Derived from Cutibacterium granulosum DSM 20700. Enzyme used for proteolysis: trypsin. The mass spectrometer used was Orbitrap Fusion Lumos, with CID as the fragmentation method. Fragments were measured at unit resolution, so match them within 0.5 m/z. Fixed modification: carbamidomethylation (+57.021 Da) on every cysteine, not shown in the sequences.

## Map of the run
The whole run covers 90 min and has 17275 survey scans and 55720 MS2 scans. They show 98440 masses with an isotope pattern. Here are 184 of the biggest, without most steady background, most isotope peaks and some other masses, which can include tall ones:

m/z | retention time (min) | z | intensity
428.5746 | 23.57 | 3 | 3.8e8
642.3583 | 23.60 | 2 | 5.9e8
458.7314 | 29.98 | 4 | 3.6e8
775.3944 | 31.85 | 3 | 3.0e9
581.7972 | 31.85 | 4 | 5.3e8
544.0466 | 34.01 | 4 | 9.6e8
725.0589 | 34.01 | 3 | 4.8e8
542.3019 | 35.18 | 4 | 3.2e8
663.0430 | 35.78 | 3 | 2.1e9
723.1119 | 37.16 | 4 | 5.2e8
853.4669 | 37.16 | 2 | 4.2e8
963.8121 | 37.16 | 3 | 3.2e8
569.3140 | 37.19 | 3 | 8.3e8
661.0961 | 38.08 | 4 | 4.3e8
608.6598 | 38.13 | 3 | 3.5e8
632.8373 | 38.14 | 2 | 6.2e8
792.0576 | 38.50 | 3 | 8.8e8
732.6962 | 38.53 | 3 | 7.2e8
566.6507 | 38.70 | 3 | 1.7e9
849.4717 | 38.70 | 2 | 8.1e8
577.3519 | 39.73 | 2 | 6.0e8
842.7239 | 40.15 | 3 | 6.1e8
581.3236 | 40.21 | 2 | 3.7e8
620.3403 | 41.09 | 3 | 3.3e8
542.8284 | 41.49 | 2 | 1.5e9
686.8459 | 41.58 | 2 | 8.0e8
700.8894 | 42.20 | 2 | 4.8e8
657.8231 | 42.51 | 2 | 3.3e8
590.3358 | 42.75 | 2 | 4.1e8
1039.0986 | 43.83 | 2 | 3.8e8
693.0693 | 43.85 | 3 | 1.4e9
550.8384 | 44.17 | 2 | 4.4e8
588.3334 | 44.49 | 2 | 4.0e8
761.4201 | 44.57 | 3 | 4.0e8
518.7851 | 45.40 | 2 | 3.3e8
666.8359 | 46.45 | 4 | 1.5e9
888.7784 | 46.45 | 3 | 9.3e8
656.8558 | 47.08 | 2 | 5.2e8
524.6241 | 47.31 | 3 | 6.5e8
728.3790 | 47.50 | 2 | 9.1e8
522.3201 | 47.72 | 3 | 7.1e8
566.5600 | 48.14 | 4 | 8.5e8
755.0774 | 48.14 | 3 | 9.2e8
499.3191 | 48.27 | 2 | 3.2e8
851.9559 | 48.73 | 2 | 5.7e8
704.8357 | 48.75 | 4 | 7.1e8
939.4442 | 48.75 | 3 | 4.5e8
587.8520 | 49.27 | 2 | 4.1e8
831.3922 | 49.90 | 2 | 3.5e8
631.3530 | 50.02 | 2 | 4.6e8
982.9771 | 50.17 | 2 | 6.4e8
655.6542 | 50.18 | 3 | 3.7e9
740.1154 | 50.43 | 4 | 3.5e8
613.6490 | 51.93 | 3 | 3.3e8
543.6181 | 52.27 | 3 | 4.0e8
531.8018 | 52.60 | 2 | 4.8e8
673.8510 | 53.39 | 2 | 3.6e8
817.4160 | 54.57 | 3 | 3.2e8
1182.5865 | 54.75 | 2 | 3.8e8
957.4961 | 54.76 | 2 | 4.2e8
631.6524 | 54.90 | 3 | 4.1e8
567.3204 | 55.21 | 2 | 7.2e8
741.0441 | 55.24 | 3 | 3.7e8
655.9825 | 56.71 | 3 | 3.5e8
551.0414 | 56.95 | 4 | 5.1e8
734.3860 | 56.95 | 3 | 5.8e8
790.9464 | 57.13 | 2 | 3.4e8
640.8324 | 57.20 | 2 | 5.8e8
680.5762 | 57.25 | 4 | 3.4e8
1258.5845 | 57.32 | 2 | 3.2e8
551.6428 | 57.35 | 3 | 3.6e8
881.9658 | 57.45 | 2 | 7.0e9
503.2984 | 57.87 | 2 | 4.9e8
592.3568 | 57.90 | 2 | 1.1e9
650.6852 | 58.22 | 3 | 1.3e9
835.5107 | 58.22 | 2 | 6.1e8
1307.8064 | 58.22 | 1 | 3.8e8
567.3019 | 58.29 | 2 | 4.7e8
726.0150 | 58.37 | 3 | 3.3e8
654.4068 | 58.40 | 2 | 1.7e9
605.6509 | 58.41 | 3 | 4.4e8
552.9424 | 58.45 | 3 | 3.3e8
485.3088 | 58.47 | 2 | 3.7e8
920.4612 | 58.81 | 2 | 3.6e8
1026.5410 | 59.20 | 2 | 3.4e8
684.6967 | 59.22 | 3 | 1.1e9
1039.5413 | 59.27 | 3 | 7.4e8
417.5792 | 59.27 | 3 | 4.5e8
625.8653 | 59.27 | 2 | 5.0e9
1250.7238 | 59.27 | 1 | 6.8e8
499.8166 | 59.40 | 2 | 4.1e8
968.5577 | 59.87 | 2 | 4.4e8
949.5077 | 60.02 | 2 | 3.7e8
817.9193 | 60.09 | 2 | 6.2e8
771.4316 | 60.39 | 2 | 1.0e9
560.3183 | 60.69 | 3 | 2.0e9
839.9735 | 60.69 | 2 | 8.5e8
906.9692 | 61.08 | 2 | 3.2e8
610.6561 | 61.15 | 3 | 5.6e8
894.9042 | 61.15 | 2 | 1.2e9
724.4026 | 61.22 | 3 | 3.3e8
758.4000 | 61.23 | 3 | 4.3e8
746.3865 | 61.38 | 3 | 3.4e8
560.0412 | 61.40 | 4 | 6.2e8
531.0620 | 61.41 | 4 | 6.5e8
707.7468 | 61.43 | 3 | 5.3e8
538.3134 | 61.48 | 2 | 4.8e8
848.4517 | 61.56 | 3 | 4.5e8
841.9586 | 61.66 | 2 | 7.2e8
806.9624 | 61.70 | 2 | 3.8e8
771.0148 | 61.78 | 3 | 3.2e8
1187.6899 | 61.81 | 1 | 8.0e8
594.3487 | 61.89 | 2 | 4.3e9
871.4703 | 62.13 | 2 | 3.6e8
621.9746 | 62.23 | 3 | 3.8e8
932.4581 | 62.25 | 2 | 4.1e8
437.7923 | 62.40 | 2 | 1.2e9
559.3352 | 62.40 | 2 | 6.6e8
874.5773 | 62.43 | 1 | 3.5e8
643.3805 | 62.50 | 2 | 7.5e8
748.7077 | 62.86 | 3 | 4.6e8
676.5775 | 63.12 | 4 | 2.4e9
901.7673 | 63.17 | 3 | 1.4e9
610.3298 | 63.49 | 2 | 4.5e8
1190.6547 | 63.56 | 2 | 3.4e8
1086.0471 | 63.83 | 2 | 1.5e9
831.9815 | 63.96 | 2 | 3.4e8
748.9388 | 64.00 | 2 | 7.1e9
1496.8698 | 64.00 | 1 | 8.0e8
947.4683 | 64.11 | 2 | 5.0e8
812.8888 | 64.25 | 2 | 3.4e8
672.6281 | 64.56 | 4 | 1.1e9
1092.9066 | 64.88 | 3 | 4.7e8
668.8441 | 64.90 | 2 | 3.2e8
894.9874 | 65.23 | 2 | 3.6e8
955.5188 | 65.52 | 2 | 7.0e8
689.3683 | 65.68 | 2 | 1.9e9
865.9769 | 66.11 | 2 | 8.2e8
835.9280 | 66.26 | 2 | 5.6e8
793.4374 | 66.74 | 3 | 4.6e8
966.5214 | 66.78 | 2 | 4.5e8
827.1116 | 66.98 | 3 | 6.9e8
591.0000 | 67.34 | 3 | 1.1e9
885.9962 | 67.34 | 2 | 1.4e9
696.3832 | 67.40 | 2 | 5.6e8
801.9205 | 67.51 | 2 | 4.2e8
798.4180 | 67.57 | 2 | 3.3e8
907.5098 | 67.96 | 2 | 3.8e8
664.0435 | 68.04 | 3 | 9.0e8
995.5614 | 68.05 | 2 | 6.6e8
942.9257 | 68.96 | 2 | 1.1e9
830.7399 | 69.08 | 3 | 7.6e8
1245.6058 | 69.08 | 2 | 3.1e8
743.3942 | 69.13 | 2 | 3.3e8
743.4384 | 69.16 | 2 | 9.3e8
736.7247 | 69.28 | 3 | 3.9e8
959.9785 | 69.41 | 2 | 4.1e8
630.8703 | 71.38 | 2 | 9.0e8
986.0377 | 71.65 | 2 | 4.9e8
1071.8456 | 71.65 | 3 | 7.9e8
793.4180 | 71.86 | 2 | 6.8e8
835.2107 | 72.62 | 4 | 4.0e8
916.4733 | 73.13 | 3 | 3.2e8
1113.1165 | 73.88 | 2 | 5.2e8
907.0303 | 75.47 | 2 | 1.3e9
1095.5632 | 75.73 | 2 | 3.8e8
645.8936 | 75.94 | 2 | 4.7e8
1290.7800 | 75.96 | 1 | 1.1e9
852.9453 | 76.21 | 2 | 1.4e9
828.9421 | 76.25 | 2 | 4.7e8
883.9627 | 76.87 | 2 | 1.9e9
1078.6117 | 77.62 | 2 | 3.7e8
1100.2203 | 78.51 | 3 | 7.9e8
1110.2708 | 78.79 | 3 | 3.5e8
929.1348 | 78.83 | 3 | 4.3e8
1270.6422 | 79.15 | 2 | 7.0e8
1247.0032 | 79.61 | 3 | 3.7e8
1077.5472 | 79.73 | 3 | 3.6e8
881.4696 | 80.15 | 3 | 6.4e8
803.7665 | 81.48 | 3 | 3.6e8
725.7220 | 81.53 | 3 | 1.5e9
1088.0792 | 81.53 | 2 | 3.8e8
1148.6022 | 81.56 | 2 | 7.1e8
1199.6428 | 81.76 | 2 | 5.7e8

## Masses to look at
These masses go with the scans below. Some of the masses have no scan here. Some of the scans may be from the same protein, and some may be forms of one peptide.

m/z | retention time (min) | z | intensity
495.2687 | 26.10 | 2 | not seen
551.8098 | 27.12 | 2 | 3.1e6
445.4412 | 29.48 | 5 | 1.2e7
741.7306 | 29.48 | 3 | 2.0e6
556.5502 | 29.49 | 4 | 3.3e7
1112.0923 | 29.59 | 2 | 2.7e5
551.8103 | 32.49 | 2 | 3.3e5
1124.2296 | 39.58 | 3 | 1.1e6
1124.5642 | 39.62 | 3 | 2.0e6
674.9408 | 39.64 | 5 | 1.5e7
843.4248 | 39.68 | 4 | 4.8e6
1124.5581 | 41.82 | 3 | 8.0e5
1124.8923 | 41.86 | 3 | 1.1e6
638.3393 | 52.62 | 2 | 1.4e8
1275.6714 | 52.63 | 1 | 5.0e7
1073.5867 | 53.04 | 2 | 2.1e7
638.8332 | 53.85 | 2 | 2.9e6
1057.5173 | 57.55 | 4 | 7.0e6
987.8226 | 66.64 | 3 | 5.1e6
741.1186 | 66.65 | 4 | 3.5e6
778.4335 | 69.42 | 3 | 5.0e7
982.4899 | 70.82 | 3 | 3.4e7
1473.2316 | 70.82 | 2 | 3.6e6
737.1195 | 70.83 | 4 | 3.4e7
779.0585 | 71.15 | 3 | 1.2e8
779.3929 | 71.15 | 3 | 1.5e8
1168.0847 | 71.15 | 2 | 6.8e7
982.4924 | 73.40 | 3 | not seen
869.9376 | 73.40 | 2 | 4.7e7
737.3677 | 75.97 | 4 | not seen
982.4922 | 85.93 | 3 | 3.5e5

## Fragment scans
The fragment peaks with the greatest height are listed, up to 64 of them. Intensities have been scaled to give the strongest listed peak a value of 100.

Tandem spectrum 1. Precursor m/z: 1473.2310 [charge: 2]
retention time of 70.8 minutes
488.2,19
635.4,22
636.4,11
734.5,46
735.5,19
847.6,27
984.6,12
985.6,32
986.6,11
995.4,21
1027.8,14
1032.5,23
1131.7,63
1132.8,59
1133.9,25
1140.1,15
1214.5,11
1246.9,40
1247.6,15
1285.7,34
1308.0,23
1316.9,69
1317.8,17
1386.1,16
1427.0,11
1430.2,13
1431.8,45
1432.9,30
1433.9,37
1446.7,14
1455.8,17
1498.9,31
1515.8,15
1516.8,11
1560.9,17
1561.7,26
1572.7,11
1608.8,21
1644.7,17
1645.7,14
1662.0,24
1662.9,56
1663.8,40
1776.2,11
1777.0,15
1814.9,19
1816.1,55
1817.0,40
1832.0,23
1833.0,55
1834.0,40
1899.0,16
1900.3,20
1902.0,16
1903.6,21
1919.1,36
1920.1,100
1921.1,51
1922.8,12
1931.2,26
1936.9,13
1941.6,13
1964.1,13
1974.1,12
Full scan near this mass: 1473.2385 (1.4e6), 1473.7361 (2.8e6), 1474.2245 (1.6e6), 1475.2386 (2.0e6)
What each peak is: 635.4 (y5) | 636.4 (y5 isotope) | 734.5 (y6) | 735.5 (y6 isotope) | 847.6 (y7) | 984.6 (y8) | 1027.8 (b8) | 1131.7 (y9) | 1246.9 (y10) | 1431.8 (y12) | 1432.9 (y12 isotope) | 1560.9 (y13) | 1662.0 (y14) | 1814.9 (b16) | 1832.0 (y16) | 1902.0 (y17-NH3) | 1919.1 (y17)
ID: WKPMIEEISGLTEGQDFHLVFSPER
Certainty: 0.99

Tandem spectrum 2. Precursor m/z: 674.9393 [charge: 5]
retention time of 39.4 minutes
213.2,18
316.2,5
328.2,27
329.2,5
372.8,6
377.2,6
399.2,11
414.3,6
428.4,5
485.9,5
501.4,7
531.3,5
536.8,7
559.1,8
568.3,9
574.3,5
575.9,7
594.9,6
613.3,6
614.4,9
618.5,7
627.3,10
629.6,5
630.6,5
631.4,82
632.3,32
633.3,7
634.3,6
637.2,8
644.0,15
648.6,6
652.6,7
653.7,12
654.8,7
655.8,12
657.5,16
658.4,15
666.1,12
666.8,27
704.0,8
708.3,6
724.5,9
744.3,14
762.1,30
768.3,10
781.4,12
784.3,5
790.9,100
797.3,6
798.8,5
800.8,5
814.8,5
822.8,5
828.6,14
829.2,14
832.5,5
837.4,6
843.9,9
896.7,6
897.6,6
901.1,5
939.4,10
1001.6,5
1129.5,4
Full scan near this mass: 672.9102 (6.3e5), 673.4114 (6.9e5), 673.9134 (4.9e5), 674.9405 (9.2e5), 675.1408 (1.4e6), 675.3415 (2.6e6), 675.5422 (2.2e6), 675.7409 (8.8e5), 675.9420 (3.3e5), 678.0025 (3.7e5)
What each peak is: 213.2 (b2) | 316.2 (y5^2+) | 328.2 (b3) | 372.8 (y6^2+) | 399.2 (b4) | 614.4 (y5-NH3) | 631.4 (y5) | 632.3 (y5 isotope) | 828.6 (y22^3+)
ID: VIDACNSQPYSHIHRPGIAVGGHCIPVYPR
Certainty: 0.90

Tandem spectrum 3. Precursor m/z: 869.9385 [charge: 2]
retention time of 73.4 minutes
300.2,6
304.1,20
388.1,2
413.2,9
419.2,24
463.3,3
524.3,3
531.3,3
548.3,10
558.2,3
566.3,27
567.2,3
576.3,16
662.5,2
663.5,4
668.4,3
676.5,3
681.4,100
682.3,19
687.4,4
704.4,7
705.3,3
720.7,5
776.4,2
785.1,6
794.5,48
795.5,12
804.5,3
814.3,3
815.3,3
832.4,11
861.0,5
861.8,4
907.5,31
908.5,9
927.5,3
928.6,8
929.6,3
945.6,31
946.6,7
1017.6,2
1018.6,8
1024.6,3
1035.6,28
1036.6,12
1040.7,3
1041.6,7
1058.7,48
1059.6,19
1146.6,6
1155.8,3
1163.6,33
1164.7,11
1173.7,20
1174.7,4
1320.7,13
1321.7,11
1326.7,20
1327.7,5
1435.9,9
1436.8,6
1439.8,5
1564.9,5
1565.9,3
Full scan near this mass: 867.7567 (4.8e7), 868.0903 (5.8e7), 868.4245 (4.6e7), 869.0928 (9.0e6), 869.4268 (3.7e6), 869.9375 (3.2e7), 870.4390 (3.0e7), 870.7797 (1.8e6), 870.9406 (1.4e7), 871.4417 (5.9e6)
What each peak is: 300.2 (b3) | 304.1 (y2) | 413.2 (b4) | 419.2 (y3) | 548.3 (y4-H2O or a5) | 566.3 (y4) | 567.2 (y4 isotope) | 576.3 (b5) | 676.5 (a6) | 681.4 (y5) | 682.3 (y5 isotope) | 687.4 (b6-NH3) | 704.4 (b6) | 705.3 (b6 isotope) | 776.4 (y6-H2O) | 785.1 (y12^2+) | 794.5 (y6) | 795.5 (y6 isotope) | 804.5 (a7) | 832.4 (b7) | 861.0 (parent-H2O^2+) | 907.5 (y7) | 908.5 (y7 isotope) | 928.6 (b8-NH3) | 929.6 (b8-NH3 isotope) | 945.6 (b8) | 946.6 (b8 isotope) | 1017.6 (y8-H2O) | 1018.6 (y8-NH3) | 1035.6 (y8) | 1036.6 (y8 isotope) | 1040.7 (b9-H2O) | 1041.6 (b9-NH3) | 1058.7 (b9) | 1059.6 (b9 isotope) | 1146.6 (y9-NH3) | 1155.8 (b10-H2O) | 1163.6 (y9) | 1164.7 (y9 isotope) | 1173.7 (b10) | 1174.7 (b10 isotope) | 1320.7 (b11) | 1321.7 (b11 isotope) | 1326.7 (y10) | 1327.7 (y10 isotope) | 1435.9 (b12) | 1436.8 (b12 isotope) | 1439.8 (y11) | 1564.9 (b13) | 1565.9 (b13 isotope)
ID: GIELYQQLLDFDER
Certainty: 0.99

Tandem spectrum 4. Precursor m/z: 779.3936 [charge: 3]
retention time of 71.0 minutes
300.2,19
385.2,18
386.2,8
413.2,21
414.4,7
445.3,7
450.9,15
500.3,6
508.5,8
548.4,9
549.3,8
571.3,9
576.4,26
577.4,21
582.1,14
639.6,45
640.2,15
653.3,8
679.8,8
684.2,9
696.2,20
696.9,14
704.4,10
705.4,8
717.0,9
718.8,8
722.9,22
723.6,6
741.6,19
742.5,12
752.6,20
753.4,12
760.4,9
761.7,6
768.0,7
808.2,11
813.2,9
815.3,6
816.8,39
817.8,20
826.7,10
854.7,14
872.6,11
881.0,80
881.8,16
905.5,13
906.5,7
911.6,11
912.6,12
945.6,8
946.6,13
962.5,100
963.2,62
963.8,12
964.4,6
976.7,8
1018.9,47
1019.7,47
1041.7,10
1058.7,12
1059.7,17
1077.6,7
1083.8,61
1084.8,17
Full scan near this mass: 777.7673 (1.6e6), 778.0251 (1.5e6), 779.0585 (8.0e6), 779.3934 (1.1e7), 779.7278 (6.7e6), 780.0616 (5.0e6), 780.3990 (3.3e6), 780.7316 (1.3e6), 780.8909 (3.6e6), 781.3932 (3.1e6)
Against scan 3, the neutral mass is about 597.30 Da heavier. Shared peaks include scan 3's b3, b4, b5 and b6. Moved by the same mass, divided by the ion's charge: that scan's y12^2+ to 1083.8 (y17^2+ here).
What each peak is: 300.2 (b3) | 385.2 (y3) | 413.2 (b4) | 414.4 (b4 isotope) | 450.9 (y7^2+) | 500.3 (y4) | 508.5 (y8^2+) | 548.4 (a5) | 576.4 (b5) | 582.1 (y9^2+) | 639.6 (y10^2+) | 679.8 (y16^3+) | 696.2 (y11^2+) | 704.4 (b6) | 752.6 (y12^2+) | 816.8 (y13^2+) | 881.0 (y14^2+) | 946.6 (b8) | 962.5 (y15^2+) | 976.7 (b16^2+) | 1018.9 (y16^2+) | 1059.7 (b9) | 1083.8 (y17^2+)
ID: GIELYQQ[+0.9840]LLDFDERDDLPR
Certainty: 0.70
Alternative assignments: GIELYQ[+0.9840]QLLDFDERDDLPR (0.20)

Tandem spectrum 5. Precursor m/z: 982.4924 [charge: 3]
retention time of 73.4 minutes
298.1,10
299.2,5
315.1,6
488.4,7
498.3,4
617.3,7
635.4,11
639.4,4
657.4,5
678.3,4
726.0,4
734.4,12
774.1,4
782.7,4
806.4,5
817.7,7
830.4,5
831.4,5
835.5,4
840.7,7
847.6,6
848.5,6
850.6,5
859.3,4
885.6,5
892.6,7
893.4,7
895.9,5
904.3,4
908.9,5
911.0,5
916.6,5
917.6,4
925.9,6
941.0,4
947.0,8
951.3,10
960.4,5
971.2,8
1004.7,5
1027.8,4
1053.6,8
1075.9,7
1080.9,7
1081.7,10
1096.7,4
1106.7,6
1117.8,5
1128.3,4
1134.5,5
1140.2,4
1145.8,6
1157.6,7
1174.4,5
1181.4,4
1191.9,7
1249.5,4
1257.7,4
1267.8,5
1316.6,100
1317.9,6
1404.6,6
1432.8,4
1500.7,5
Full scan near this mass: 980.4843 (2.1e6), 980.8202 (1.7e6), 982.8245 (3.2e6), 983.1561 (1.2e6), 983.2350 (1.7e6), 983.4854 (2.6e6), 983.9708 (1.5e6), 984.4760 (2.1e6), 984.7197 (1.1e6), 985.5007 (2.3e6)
The same neutral mass as scan 1, in a different charge state, but 3 min later. The peaks in common include scan 1's y5, y6 and y7.
What each peak is: 298.1 (b2-NH3) | 488.4 (y4) | 635.4 (y5) | 639.4 (b5-NH3) | 734.4 (y6) | 847.6 (y7) | 850.6 (b15^2+) | 916.6 (y16^2+) | 951.3 (y17-H2O^2+) | 1106.7 (b19^2+) | 1145.8 (y20^2+) | 1316.6 (y23^2+)
ID: WKPMIEEISGLTEGQDFHLVFSPER
Certainty: 0.99

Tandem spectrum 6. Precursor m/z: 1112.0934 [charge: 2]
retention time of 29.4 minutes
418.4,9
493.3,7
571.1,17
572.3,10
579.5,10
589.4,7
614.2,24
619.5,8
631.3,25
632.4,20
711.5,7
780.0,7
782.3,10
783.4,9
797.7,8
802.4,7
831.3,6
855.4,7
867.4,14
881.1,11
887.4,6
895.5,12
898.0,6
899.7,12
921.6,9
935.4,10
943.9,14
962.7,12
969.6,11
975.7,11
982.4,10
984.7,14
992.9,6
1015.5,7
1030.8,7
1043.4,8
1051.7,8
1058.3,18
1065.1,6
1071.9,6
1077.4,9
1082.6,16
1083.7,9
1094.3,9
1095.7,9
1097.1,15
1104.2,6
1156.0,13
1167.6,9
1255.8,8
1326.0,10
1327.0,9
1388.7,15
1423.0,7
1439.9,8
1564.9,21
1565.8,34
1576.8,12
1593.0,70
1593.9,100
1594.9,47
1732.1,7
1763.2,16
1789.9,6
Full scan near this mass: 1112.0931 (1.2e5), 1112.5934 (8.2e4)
What each peak is: 418.4 (y3-NH3) | 614.2 (b5-NH3 or y5-NH3) | 631.3 (y5 or b5) | 711.5 (b6-NH3) | 887.4 (y7-NH3) | 943.9 (y17^2+) | 969.6 (b9) | 1051.7 (b10-NH3) | 1564.9 (a15) | 1593.0 (y15) | 1732.1 (y16-NH3)
ID: SHIHRPGIAVGGHCIPVYPR
Certainty: 0.70

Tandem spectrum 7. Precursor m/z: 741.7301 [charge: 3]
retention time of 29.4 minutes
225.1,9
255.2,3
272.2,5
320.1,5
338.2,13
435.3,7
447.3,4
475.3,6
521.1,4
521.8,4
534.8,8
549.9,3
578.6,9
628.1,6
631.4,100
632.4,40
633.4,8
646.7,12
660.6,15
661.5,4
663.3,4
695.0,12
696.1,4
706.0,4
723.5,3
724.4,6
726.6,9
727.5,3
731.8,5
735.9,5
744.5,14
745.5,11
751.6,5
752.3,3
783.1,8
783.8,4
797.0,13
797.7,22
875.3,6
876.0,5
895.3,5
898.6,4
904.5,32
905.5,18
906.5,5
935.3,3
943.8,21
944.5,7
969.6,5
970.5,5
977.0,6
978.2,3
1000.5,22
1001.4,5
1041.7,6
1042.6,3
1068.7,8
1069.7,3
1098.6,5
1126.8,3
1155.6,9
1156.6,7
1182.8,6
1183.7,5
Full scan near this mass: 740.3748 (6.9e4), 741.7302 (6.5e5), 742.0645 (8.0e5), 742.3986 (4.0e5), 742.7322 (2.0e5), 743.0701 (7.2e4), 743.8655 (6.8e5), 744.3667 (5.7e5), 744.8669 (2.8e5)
What each peak is: 225.1 (b2) | 255.2 (y2-NH3) | 272.2 (y2) | 338.2 (b3) | 435.3 (y3) | 447.3 (a4) | 475.3 (b4) | 534.8 (b10^2+) | 549.9 (y9^2+) | 578.6 (y10^2+) | 631.4 (y5 or b5) | 660.6 (b13^2+) | 663.3 (y12^2+) | 744.5 (y6) | 797.0 (y15^2+ or b15^2+) | 895.3 (b17^2+) | 898.6 (b8) | 904.5 (y7) | 905.5 (y7 isotope) | 943.8 (y17^2+) | 969.6 (b9) | 1041.7 (y8) | 1042.6 (y8 isotope) | 1098.6 (y9) | 1155.6 (y10) | 1156.6 (y10 isotope) | 1182.8 (b12) | 1183.7 (b12 isotope)
ID: SHIHRPGIAVGGHCIPVYPR
Certainty: 0.99

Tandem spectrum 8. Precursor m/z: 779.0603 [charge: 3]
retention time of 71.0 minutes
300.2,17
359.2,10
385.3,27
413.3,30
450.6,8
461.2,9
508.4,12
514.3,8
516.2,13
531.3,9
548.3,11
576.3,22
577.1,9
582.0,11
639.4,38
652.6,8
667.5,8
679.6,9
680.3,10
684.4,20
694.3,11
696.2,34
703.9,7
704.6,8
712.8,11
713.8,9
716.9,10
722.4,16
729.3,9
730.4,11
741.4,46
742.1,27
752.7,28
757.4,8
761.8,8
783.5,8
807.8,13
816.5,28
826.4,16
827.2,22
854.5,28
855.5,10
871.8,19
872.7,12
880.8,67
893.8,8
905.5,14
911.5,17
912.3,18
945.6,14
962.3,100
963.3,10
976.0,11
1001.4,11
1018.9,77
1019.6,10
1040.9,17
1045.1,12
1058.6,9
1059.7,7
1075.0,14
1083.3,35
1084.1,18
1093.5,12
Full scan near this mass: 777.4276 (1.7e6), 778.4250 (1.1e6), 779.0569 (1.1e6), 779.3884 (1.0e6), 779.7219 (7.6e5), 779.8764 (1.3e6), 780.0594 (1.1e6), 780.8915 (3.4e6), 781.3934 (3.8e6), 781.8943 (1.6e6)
Compared with scan 3, this peptide measures about 596.30 Da heavier. Shared peaks include scan 3's b3, b4, b5, b8 and b9. Moved by the same mass, divided by the ion's charge: scan 3's y12^2+ to 1083.3 (y17^2+ here).
What each peak is: 300.2 (b3) | 385.3 (y3) | 413.3 (b4) | 508.4 (y8^2+) | 548.3 (a5) | 576.3 (b5) | 577.1 (b5 isotope) | 582.0 (y9^2+) | 639.4 (y10^2+) | 696.2 (y11^2+) | 752.7 (y12^2+) | 816.5 (y13^2+) | 880.8 (y14^2+) | 945.6 (b8) | 962.3 (y15^2+) | 976.0 (b16^2+) | 1018.9 (y16^2+) | 1058.6 (b9) | 1059.7 (b9 isotope) | 1083.3 (y17^2+)
ID: GIELYQQLLDFDERDDLPR
Certainty: 0.99

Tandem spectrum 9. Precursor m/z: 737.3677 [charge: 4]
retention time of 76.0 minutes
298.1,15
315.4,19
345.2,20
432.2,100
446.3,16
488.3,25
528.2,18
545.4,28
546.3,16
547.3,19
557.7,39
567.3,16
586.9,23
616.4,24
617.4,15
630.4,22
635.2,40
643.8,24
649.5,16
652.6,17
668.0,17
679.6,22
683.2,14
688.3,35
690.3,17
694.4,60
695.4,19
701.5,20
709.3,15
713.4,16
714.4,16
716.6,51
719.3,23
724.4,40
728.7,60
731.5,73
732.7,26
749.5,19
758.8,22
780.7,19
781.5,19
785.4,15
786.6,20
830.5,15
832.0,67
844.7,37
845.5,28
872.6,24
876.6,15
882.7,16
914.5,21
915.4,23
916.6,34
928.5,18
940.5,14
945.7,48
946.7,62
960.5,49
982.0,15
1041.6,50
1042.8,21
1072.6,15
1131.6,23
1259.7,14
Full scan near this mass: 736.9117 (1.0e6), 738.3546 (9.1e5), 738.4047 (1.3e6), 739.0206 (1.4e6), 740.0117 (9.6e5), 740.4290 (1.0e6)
What each peak is: 298.1 (b2-NH3) | 315.4 (b2) | 488.3 (y4) | 557.7 (b9^2+) | 635.2 (y5) | 688.3 (y11^2+) | 716.6 (y12^2+) | 781.5 (y13^2+) | 785.4 (b6) | 786.6 (b14^2+) | 830.5 (y7-NH3) | 832.0 (y14^2+) | 914.5 (b7) | 960.5 (y17^2+) | 982.0 (b17^2+) | 1041.6 (b18-H2O^2+) | 1131.6 (y9)
ID: WKPMIEEISGLTEGQ[+0.9840]DFHLVFSPER
Certainty: 0.90

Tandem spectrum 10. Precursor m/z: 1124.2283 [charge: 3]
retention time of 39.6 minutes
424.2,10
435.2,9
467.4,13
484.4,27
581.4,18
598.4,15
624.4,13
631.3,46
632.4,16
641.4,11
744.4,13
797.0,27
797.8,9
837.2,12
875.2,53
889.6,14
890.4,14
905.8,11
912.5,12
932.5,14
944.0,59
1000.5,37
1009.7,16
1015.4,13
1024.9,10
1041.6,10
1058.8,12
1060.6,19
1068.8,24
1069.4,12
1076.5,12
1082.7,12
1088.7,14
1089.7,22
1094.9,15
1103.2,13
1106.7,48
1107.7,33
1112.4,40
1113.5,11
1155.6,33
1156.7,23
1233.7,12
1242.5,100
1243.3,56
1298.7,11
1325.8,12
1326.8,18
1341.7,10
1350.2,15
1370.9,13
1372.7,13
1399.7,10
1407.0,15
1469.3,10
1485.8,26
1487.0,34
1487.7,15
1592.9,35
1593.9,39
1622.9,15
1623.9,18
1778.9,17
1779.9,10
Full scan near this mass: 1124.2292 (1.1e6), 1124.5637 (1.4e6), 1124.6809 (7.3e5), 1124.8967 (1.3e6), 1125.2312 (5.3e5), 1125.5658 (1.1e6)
Against scan 7, the neutral mass is about 1147.49 Da heavier. Shared peaks include scan 7's y3, y6, y8 and y10. Shifted by that mass: that scan's b2 to 1372.7 (b12 here), b3 to 1485.8 (b13 here).
What each peak is: 435.2 (y3) | 631.3 (y5) | 632.4 (y5 isotope) | 744.4 (y6) | 797.0 (y15^2+) | 875.2 (y16^2+) | 1000.5 (y18^2+) | 1041.6 (y8) | 1068.8 (y19^2+) | 1103.2 (y20-H2O^2+) | 1112.4 (y20^2+) | 1155.6 (y10) | 1156.7 (y10 isotope) | 1242.5 (y22^2+) | 1325.8 (y12) | 1370.9 (b25^2+) | 1372.7 (b12) | 1407.0 (y25^2+) | 1485.8 (b13) | 1487.0 (y26^2+) | 1592.9 (y15) | 1593.9 (y15 isotope) | 1778.9 (b15) | 1779.9 (b15 isotope)
ID: VIDACNSQPYSHIHRPGIAVGGHCIPVYPR
Certainty: 0.99

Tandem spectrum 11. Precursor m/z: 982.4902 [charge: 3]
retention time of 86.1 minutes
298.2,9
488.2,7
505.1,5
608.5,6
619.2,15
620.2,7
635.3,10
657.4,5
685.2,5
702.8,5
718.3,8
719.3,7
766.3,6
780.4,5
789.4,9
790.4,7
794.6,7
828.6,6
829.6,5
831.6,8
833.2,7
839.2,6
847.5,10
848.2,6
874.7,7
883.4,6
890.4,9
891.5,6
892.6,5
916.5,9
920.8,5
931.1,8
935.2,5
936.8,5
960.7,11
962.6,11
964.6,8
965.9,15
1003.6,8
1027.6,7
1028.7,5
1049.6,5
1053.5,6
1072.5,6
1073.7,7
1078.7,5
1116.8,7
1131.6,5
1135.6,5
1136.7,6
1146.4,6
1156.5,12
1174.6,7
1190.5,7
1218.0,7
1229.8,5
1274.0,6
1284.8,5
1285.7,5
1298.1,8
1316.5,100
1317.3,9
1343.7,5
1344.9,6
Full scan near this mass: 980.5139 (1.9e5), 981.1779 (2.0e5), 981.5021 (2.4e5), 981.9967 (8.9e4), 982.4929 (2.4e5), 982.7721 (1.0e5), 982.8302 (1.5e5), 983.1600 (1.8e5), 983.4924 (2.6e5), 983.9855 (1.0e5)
Same neutral mass as scan 1, at another charge, but 15 min later. Recurring here: that scan's b8, y5, y7 and y9.
What each peak is: 298.2 (b2-NH3) | 488.2 (y4) | 635.3 (y5) | 831.6 (y14^2+) | 847.5 (y7) | 916.5 (y16^2+) | 1027.6 (b8) | 1028.7 (b8 isotope) | 1131.6 (y9) | 1156.5 (b20^2+) | 1284.8 (b11) | 1316.5 (y23^2+)
ID: WKPMIEEISGLTEGQDFHLVFSPER
Certainty: 0.90

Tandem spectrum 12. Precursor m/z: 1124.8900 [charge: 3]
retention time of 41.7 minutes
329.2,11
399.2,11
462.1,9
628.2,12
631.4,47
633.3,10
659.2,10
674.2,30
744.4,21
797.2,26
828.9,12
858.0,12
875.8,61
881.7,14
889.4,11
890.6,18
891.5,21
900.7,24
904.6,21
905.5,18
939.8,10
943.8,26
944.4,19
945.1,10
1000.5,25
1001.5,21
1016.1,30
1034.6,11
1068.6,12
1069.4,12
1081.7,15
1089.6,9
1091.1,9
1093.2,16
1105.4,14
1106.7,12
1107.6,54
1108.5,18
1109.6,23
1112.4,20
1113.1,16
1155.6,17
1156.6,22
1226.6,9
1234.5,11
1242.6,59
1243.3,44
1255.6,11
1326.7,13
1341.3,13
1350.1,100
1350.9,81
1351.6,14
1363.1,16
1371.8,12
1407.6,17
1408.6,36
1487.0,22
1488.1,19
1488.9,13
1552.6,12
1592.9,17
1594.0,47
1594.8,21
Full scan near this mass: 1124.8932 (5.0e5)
Relative to scan 10, this peptide measures about 1.99 Da heavier. Recurring here: that scan's y5, y6, y10, y15, y15^2+, y18^2+ and y22^2+.
What each peak is: 399.2 (b4) | 628.2 (y11^2+) | 631.4 (y5) | 674.2 (b6) | 744.4 (y6) | 797.2 (y15^2+) | 875.8 (y16^2+) | 889.4 (b8) | 900.7 (y24^3+) | 904.6 (y7) | 939.8 (b16^2+) | 944.4 (y17^2+) | 1000.5 (y18^2+) | 1109.6 (b20^2+) | 1155.6 (y10) | 1242.6 (y22^2+) | 1350.1 (y24^2+) | 1371.8 (b25^2+) | 1592.9 (y15)
ID: VIDACN[+0.9840]SQPYSHIHR[+0.9840]PGIAVGGHCIPVYPR
Certainty: 0.85
Alternative assignments: VIDACNSQ[+0.9840]PYSHIHR[+0.9840]PGIAVGGHCIPVYPR (0.05)
The peaks do not settle the modification site.

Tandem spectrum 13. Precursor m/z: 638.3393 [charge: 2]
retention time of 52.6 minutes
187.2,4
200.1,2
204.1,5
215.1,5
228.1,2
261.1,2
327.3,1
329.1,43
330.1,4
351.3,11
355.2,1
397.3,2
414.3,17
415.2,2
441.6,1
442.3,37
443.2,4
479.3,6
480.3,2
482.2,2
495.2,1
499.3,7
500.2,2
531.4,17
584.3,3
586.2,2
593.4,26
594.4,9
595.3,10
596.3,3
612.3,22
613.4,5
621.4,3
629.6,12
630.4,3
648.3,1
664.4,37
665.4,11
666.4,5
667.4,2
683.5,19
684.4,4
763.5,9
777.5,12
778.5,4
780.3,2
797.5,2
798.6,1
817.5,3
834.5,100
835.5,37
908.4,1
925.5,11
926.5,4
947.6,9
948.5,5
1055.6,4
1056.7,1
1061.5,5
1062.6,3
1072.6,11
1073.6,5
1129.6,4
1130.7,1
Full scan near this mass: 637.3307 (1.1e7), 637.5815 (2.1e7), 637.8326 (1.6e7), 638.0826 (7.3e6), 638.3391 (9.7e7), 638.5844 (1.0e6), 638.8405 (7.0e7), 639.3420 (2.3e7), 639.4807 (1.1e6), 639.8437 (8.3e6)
What each peak is: 204.1 (y2) | 215.1 (b2) | 329.1 (b3) | 351.3 (y3) | 414.3 (a4) | 442.3 (b4) | 443.2 (b4 isotope) | 479.3 (y4) | 480.3 (y4 isotope) | 482.2 (b5-NH3) | 499.3 (b5) | 500.2 (b5 isotope) | 531.4 (y10^2+) | 584.3 (a6) | 593.4 (y5) | 595.3 (b6-NH3) | 596.3 (b6-NH3 isotope) | 612.3 (b6) | 613.4 (b6 isotope) | 629.6 (parent-H2O^2+) | 664.4 (y6) | 683.5 (b7) | 684.4 (b7 isotope) | 777.5 (y7) | 778.5 (y7 isotope) | 817.5 (y8-NH3) | 834.5 (y8) | 835.5 (y8 isotope) | 925.5 (b9) | 926.5 (b9 isotope) | 947.6 (y9) | 948.5 (y9 isotope) | 1055.6 (b10-NH3) | 1056.7 (b10-NH3 isotope) | 1061.5 (y10) | 1062.6 (y10 isotope) | 1072.6 (b10) | 1073.6 (b10 isotope) | 1129.6 (b11) | 1130.7 (b11 isotope)
ID: DVNIGLANQFGK
Certainty: 0.99

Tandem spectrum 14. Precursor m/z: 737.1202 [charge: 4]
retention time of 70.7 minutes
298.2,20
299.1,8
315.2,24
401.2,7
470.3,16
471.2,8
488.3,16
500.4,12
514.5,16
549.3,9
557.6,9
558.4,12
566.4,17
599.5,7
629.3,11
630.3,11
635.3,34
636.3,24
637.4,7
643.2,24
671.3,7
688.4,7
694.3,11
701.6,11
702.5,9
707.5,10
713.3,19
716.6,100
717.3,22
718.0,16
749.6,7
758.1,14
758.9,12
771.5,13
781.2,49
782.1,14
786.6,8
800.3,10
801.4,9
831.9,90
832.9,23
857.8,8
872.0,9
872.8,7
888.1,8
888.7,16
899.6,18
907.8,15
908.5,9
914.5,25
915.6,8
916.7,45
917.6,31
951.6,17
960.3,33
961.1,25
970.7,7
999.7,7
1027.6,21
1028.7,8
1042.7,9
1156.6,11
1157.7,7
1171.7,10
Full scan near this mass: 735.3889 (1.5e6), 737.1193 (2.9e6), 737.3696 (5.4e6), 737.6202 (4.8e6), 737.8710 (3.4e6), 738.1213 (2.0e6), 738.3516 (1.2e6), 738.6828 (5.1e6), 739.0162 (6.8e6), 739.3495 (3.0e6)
The same neutral mass as scan 11, in a different charge state, but 15 min earlier. The peaks in common include scan 11's b8, y4, y5 and y16^2+.
What each peak is: 298.2 (b2-NH3) | 315.2 (b2) | 401.2 (y3) | 488.3 (y4) | 514.5 (b8^2+) | 566.4 (y9^2+) | 635.3 (y5) | 707.5 (y12-H2O^2+) | 716.6 (y12^2+) | 758.1 (b13^2+) | 781.2 (y13^2+) | 786.6 (b14^2+) | 888.1 (y15^2+) | 914.5 (b7) | 915.6 (b7 isotope) | 916.7 (y16^2+) | 960.3 (y17^2+) | 1027.6 (b8) | 1028.7 (b8 isotope) | 1171.7 (b10)
ID: WKPMIEEISGLTEGQDFHLVFSPER
Certainty: 0.99

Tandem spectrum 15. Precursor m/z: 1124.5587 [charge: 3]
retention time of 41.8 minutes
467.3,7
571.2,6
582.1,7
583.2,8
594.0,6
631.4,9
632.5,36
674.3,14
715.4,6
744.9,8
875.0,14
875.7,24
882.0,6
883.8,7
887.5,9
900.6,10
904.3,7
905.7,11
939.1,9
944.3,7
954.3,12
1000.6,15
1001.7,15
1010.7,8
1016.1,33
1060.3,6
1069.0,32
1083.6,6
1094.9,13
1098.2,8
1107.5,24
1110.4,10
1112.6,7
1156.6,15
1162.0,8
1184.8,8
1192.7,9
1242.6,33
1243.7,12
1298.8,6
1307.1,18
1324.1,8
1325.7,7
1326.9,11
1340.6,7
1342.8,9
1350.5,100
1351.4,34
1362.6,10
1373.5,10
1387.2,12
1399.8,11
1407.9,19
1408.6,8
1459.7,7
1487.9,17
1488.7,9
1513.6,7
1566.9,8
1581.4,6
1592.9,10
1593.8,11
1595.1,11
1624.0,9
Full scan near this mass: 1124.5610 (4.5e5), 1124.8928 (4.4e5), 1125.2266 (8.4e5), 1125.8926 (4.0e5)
What each peak is: 594.0 (b15^3+) | 631.4 (y5) | 875.7 (y16^2+) | 887.5 (y7-NH3) | 900.6 (y24^3+) | 904.3 (y7) | 939.1 (b16^2+) | 944.3 (y17^2+) | 1000.6 (y18^2+) | 1069.0 (y19^2+) | 1112.6 (y20^2+) | 1242.6 (y22^2+) | 1307.1 (y23^2+) | 1325.7 (y12) | 1350.5 (y24^2+) | 1362.6 (b25-NH3^2+ or b25-H2O^2+) | 1592.9 (y15) | 1593.8 (y15 isotope)
ID: VIDACNSQPYSHIHR[+0.9840]PGIAVGGHCIPVYPR
Certainty: 0.25

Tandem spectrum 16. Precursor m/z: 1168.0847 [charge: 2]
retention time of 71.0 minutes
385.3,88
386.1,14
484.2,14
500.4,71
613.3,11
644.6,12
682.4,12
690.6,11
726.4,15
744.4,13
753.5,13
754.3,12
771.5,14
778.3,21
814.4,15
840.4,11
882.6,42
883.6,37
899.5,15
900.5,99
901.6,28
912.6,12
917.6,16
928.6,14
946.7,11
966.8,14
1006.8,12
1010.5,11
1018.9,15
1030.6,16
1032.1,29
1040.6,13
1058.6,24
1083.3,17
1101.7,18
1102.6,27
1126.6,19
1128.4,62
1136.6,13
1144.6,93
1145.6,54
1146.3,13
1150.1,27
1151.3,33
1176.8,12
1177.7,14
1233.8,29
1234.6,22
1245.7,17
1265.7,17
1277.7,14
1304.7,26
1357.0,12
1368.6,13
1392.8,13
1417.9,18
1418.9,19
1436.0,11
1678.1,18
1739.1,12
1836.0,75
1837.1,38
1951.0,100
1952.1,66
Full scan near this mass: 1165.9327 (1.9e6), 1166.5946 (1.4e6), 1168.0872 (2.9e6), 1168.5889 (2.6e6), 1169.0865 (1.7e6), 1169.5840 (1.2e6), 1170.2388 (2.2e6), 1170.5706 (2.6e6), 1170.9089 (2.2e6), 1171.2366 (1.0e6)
The same neutral mass as scan 8, in a different charge state and at about the same time. The peaks in common include scan 8's b9, y3 and y17^2+.
What each peak is: 385.3 (y3) | 386.1 (y3 isotope) | 500.4 (y4) | 753.5 (y6-H2O) | 771.5 (y6) | 814.4 (b7-H2O) | 882.6 (y7-H2O) | 900.5 (y7) | 901.6 (y7 isotope) | 917.6 (a8) | 928.6 (b8-NH3) | 1040.6 (b9-H2O) | 1058.6 (b9) | 1083.3 (y17^2+) | 1277.7 (y10) | 1417.9 (b12-H2O) | 1836.0 (b15) | 1837.1 (b15 isotope) | 1951.0 (b16) | 1952.1 (b16 isotope)
ID: GIELYQQLLDFDERDDLPR
Certainty: 0.90

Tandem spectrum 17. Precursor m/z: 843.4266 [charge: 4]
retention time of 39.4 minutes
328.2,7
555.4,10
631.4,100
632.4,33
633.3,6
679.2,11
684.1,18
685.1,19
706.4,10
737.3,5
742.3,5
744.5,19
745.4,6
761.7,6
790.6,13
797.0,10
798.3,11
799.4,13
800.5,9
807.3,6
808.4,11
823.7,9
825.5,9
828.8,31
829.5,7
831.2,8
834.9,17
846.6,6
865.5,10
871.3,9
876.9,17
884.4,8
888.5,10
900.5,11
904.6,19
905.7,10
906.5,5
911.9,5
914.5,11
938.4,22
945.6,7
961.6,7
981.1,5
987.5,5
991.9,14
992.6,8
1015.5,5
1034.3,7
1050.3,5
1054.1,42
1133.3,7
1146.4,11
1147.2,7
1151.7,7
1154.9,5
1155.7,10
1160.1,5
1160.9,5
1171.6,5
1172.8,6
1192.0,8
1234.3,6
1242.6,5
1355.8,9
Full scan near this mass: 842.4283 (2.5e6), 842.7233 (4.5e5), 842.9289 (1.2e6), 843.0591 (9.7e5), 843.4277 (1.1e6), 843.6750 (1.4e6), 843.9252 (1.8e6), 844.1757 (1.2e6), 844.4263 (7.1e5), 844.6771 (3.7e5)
Same neutral mass as scan 10, at another charge and at about the same time. Shared peaks include scan 10's y5, y6, y10 and y15^2+.
What each peak is: 328.2 (b3) | 631.4 (y5) | 632.4 (y5 isotope) | 742.3 (b7-H2O) | 744.5 (y6) | 745.4 (y6 isotope) | 797.0 (y15^2+) | 828.8 (y22^3+) | 888.5 (b8) | 900.5 (y24^3+) | 904.6 (y7) | 905.7 (y7 isotope) | 914.5 (b25^3+) | 938.4 (b16^2+ or y25^3+) | 991.9 (y26^3+ or y18-NH3^2+) | 1050.3 (b19-H2O^2+) | 1155.7 (y10) | 1234.3 (b23^2+)
ID: VIDACNSQPYSHIHRPGIAVGGHCIPVYPR
Certainty: 0.90

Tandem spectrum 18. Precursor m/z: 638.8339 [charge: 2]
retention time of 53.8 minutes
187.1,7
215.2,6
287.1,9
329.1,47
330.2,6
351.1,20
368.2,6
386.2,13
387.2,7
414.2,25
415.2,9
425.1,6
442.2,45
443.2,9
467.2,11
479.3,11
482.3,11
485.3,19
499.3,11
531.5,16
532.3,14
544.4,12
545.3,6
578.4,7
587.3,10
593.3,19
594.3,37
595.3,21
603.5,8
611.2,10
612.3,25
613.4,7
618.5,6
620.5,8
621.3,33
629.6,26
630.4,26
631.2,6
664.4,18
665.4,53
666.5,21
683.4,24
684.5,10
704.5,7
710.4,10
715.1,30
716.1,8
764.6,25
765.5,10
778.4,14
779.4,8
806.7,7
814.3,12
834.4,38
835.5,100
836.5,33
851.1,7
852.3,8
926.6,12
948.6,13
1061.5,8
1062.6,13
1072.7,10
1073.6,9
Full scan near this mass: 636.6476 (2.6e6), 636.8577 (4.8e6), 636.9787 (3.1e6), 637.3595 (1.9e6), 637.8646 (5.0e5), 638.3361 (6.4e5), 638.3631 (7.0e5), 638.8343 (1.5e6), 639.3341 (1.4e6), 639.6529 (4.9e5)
Against scan 13, this peptide measures about 0.99 Da heavier. Recurring here: scan 13's b2, b3, b4, b5, b6, b7, y3 and y4.
What each peak is: 215.2 (b2) | 329.1 (b3) | 351.1 (y3) | 414.2 (a4) | 442.2 (b4) | 443.2 (b4 isotope) | 479.3 (y4) | 482.3 (b5-NH3) | 499.3 (b5) | 594.3 (y5) | 612.3 (b6) | 613.4 (b6 isotope) | 665.4 (y6) | 666.5 (y6 isotope) | 683.4 (b7) | 684.5 (b7 isotope) | 778.4 (y7) | 779.4 (y7 isotope) | 835.5 (y8) | 836.5 (y8 isotope) | 926.6 (b9) | 948.6 (y9) | 1062.6 (y10)
ID: DVNIGLAN[+0.9840]QFGK
Certainty: 0.70
Alternative assignments: DVNIGLANQ[+0.9840]FGK (0.25)
The peaks do not settle the modification site.

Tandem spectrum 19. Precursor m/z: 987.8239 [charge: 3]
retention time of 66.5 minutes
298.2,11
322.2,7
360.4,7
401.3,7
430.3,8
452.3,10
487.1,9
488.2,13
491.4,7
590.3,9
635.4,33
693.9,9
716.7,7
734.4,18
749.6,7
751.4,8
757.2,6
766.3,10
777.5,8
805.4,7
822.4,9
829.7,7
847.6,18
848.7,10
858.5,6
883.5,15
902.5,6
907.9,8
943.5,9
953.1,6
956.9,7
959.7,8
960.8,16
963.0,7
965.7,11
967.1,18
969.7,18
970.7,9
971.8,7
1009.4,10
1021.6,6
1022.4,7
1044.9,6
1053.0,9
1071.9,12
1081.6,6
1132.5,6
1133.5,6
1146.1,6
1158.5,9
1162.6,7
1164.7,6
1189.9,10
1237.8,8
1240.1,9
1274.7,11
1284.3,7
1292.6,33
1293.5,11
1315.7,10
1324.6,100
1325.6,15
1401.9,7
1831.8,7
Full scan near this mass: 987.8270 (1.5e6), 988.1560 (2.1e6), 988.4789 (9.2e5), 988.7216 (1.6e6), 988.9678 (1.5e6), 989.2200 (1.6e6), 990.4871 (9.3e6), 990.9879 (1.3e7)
Against scan 5, this peptide measures about 15.99 Da heavier. Recurring here: scan 5's y4, y5, y6 and y7. Moved by the same mass, divided by the ion's charge: scan 5's b15^2+ to 858.5, y23^2+ to 1324.6.
What each peak is: 298.2 (b2-NH3) | 401.3 (y3) | 488.2 (y4) | 635.4 (y5) | 716.7 (y12^2+) | 734.4 (y6) | 766.3 (b13^2+) | 822.4 (y14-H2O^2+) | 847.6 (y7) | 848.7 (y7 isotope) | 858.5 (b15^2+) | 883.5 (y23^3+) | 902.5 (a7) | 1237.8 (b21^2+) | 1324.6 (y23^2+) | 1401.9 (b12) | 1831.8 (y16)
ID: WKPM[+15.9949]IEEISGLTEGQDFHLVFSPER
Certainty: 0.90

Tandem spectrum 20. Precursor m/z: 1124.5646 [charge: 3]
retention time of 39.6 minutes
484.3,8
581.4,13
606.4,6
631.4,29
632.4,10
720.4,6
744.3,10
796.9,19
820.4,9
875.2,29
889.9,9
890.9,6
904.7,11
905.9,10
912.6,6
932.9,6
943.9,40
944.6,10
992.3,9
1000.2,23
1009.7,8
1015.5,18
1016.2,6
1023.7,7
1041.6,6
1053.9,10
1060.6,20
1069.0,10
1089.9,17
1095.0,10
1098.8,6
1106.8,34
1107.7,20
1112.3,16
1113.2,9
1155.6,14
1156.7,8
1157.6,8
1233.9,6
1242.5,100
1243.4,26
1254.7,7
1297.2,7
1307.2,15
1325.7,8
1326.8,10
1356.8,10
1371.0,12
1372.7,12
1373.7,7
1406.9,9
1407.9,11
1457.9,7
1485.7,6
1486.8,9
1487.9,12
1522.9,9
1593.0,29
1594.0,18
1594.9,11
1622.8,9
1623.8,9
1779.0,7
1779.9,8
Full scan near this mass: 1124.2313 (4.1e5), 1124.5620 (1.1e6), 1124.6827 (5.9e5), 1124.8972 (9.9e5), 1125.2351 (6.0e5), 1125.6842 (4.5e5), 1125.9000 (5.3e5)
What each peak is: 631.4 (y5) | 632.4 (y5 isotope) | 875.2 (y16^2+) | 889.9 (b15^2+) | 904.7 (y7) | 943.9 (y17^2+) | 1000.2 (y18^2+) | 1041.6 (y8) | 1053.9 (y28^3+) | 1069.0 (y19^2+) | 1098.8 (y9) | 1112.3 (y20^2+) | 1155.6 (y10) | 1156.7 (y10 isotope) | 1242.5 (y22^2+) | 1254.7 (y11) | 1297.2 (y23-H2O^2+) | 1325.7 (y12) | 1371.0 (b25^2+) | 1372.7 (b12) | 1373.7 (b12 isotope) | 1406.9 (y25^2+) | 1485.7 (b13) | 1486.8 (y26^2+) | 1593.0 (y15) | 1594.0 (y15 isotope) | 1622.8 (b14) | 1623.8 (b14 isotope) | 1779.0 (b15) | 1779.9 (b15 isotope)
ID: VIDACNSQPYSHIHRPGIAVGGHCIPVYPR via the M+1 peak
Certainty: 0.98

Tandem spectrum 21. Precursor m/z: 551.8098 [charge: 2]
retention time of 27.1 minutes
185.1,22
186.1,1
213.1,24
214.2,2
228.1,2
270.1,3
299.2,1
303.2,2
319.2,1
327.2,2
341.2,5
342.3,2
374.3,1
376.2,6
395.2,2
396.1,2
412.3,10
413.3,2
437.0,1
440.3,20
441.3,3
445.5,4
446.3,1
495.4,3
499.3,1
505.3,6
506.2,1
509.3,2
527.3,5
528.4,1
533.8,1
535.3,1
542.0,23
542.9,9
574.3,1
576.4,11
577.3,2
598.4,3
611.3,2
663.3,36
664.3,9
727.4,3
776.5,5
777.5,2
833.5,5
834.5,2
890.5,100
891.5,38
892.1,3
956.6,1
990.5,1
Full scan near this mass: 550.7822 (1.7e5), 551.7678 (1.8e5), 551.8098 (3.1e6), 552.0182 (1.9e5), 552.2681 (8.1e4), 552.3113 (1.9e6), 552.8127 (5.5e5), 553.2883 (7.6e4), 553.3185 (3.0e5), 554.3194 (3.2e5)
What each peak is: 185.1 (a2) | 213.1 (b2) | 270.1 (b3) | 319.2 (y3) | 376.2 (y4) | 412.3 (a5) | 440.3 (b5) | 441.3 (b5 isotope) | 495.4 (y11^2+) | 505.3 (y5) | 506.2 (y5 isotope) | 509.3 (b6-H2O) | 527.3 (b6) | 528.4 (b6 isotope) | 576.4 (y6) | 577.3 (y6 isotope) | 598.4 (b7) | 663.3 (y7) | 664.3 (y7 isotope) | 727.4 (b8) | 776.5 (y8) | 777.5 (y8 isotope) | 833.5 (y9) | 834.5 (y9 isotope) | 890.5 (y10) | 891.5 (y10 isotope)
ID: LVGGLSAEGTAK
Certainty: 0.99

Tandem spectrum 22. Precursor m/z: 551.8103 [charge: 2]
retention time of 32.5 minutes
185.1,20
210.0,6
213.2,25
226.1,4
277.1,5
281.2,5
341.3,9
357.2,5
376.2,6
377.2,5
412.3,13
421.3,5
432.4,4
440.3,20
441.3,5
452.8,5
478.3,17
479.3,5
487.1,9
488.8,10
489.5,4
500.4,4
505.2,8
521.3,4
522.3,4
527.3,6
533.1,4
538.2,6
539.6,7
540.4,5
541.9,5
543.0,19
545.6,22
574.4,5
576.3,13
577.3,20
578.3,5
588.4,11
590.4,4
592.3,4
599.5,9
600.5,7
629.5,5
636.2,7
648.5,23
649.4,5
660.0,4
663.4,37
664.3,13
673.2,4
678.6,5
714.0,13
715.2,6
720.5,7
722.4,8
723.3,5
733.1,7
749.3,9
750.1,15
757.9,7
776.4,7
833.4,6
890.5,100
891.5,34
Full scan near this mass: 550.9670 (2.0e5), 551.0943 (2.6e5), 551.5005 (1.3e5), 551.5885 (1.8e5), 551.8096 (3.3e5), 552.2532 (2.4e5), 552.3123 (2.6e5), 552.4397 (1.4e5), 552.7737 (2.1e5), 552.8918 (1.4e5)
The same precursor as scan 21, but 5 min later. Shared peaks include that scan's b6, y4, y5, y6, y7, y8, y9 and y10.
What each peak is: 185.1 (a2) | 213.2 (b2) | 376.2 (y4) | 412.3 (a5) | 440.3 (b5) | 441.3 (b5 isotope) | 505.2 (y5) | 527.3 (b6) | 543.0 (parent-H2O^2+) | 576.3 (y6) | 663.4 (y7) | 664.3 (y7 isotope) | 776.4 (y8) | 833.4 (y9) | 890.5 (y10) | 891.5 (y10 isotope)
ID: LVGGLSAEGTAK
Certainty: 0.99

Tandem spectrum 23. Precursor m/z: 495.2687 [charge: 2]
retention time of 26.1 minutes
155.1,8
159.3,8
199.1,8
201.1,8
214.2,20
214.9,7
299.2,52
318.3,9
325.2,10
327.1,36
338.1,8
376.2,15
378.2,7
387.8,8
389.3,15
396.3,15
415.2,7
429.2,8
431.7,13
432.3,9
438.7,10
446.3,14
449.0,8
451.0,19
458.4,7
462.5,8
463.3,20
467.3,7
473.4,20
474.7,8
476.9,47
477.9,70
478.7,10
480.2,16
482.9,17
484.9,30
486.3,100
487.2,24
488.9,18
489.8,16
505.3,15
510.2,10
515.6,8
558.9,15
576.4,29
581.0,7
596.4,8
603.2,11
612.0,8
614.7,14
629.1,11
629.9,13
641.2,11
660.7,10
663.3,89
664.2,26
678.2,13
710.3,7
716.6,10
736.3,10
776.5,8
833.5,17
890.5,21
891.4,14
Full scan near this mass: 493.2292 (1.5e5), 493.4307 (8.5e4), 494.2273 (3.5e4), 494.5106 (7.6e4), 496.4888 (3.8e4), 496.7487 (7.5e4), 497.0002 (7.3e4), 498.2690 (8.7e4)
Against scan 21, this peptide measures about 113.08 Da lighter. Recurring here: scan 21's y4, y5, y6, y7, y8, y9 and y10. Moved by the same mass: that scan's b5 to 327.1 (b4 here).
What each peak is: 201.1 (y2-NH3) | 214.2 (b3) | 299.2 (a4) | 327.1 (b4) | 376.2 (y4) | 396.3 (b5-H2O) | 467.3 (b6-H2O) | 486.3 (parent-H2O^2+) | 505.3 (y5) | 576.4 (y6) | 596.4 (b7-H2O) | 663.3 (y7) | 664.2 (y7 isotope) | 776.5 (y8) | 833.5 (y9) | 890.5 (y10) | 891.4 (y10 isotope)
ID: VGGLSAEGTAK
Certainty: 0.99

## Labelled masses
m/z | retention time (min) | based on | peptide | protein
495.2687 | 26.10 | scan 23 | VGGLSAEGTAK | Nucleotide sugar dehydrogenase (U1GK67)
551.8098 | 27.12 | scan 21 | LVGGLSAEGTAK | Nucleotide sugar dehydrogenase (U1GK67)
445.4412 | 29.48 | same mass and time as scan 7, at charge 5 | SHIHRPGIAVGGHCIPVYPR | Nucleotide sugar dehydrogenase (U1GK67)
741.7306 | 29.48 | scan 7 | SHIHRPGIAVGGHCIPVYPR | Nucleotide sugar dehydrogenase (U1GK67)
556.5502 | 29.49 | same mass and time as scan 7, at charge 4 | SHIHRPGIAVGGHCIPVYPR | Nucleotide sugar dehydrogenase (U1GK67)
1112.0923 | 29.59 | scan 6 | SHIHRPGIAVGGHCIPVYPR (uncertain) | Nucleotide sugar dehydrogenase (U1GK67), if the peptide is right
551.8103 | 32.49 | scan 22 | LVGGLSAEGTAK | Nucleotide sugar dehydrogenase (U1GK67)
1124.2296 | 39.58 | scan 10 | VIDACNSQPYSHIHRPGIAVGGHCIPVYPR | Nucleotide sugar dehydrogenase (U1GK67)
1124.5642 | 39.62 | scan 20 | VIDACNSQPYSHIHRPGIAVGGHCIPVYPR via the M+1 peak | Nucleotide sugar dehydrogenase (U1GK67)
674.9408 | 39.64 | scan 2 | VIDACNSQPYSHIHRPGIAVGGHCIPVYPR | Nucleotide sugar dehydrogenase (U1GK67)
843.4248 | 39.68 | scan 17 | VIDACNSQPYSHIHRPGIAVGGHCIPVYPR | Nucleotide sugar dehydrogenase (U1GK67)
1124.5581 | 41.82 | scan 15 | VIDACNSQPYSHIHR[+0.9840]PGIAVGGHCIPVYPR (only a guess) | Nucleotide sugar dehydrogenase (U1GK67), if the peptide is right
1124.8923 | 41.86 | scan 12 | VIDACN[+0.9840]SQPYSHIHR[+0.9840]PGIAVGGHCIPVYPR (site uncertain) | Nucleotide sugar dehydrogenase (U1GK67)
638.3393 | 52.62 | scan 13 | DVNIGLANQFGK | Nucleotide sugar dehydrogenase (U1GK67)
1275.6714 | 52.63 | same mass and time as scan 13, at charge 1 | DVNIGLANQFGK | Nucleotide sugar dehydrogenase (U1GK67)
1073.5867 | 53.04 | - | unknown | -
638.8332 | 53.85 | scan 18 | DVNIGLAN[+0.9840]QFGK (site uncertain) | Nucleotide sugar dehydrogenase (U1GK67)
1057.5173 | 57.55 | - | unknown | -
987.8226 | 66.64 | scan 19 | WKPM[+15.9949]IEEISGLTEGQDFHLVFSPER | Nucleotide sugar dehydrogenase (U1GK67)
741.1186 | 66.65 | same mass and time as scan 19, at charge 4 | WKPM[+15.9949]IEEISGLTEGQDFHLVFSPER | Nucleotide sugar dehydrogenase (U1GK67)
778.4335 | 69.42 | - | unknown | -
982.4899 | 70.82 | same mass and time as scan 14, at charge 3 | WKPMIEEISGLTEGQDFHLVFSPER | Nucleotide sugar dehydrogenase (U1GK67)
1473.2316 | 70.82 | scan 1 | WKPMIEEISGLTEGQDFHLVFSPER | Nucleotide sugar dehydrogenase (U1GK67)
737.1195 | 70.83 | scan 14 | WKPMIEEISGLTEGQDFHLVFSPER | Nucleotide sugar dehydrogenase (U1GK67)
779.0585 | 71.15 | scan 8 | GIELYQQLLDFDERDDLPR | Nucleotide sugar dehydrogenase (U1GK67)
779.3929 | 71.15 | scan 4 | GIELYQQ[+0.9840]LLDFDERDDLPR (uncertain) | Nucleotide sugar dehydrogenase (U1GK67)
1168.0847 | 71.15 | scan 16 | GIELYQQLLDFDERDDLPR | Nucleotide sugar dehydrogenase (U1GK67)
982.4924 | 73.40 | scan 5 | WKPMIEEISGLTEGQDFHLVFSPER | Nucleotide sugar dehydrogenase (U1GK67)
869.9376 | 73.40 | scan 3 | GIELYQQLLDFDER | Nucleotide sugar dehydrogenase (U1GK67)
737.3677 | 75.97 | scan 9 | WKPMIEEISGLTEGQ[+0.9840]DFHLVFSPER | Nucleotide sugar dehydrogenase (U1GK67)
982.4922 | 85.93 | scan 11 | WKPMIEEISGLTEGQDFHLVFSPER | Nucleotide sugar dehydrogenase (U1GK67)

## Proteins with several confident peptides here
- Scans 1, 2, 3, 4, 5, 7, 8, 9, 10, 11, 12, 13, 14, 16, 17, 18, 19, 20, 21, 22 and 23: 8 peptides of Nucleotide sugar dehydrogenase (H641_03702, U1GK67). These scans cover residues 133-157, 173-203, 228-239 and 251-280 of its 433 residues. Scans 6 and 15 may belong here too.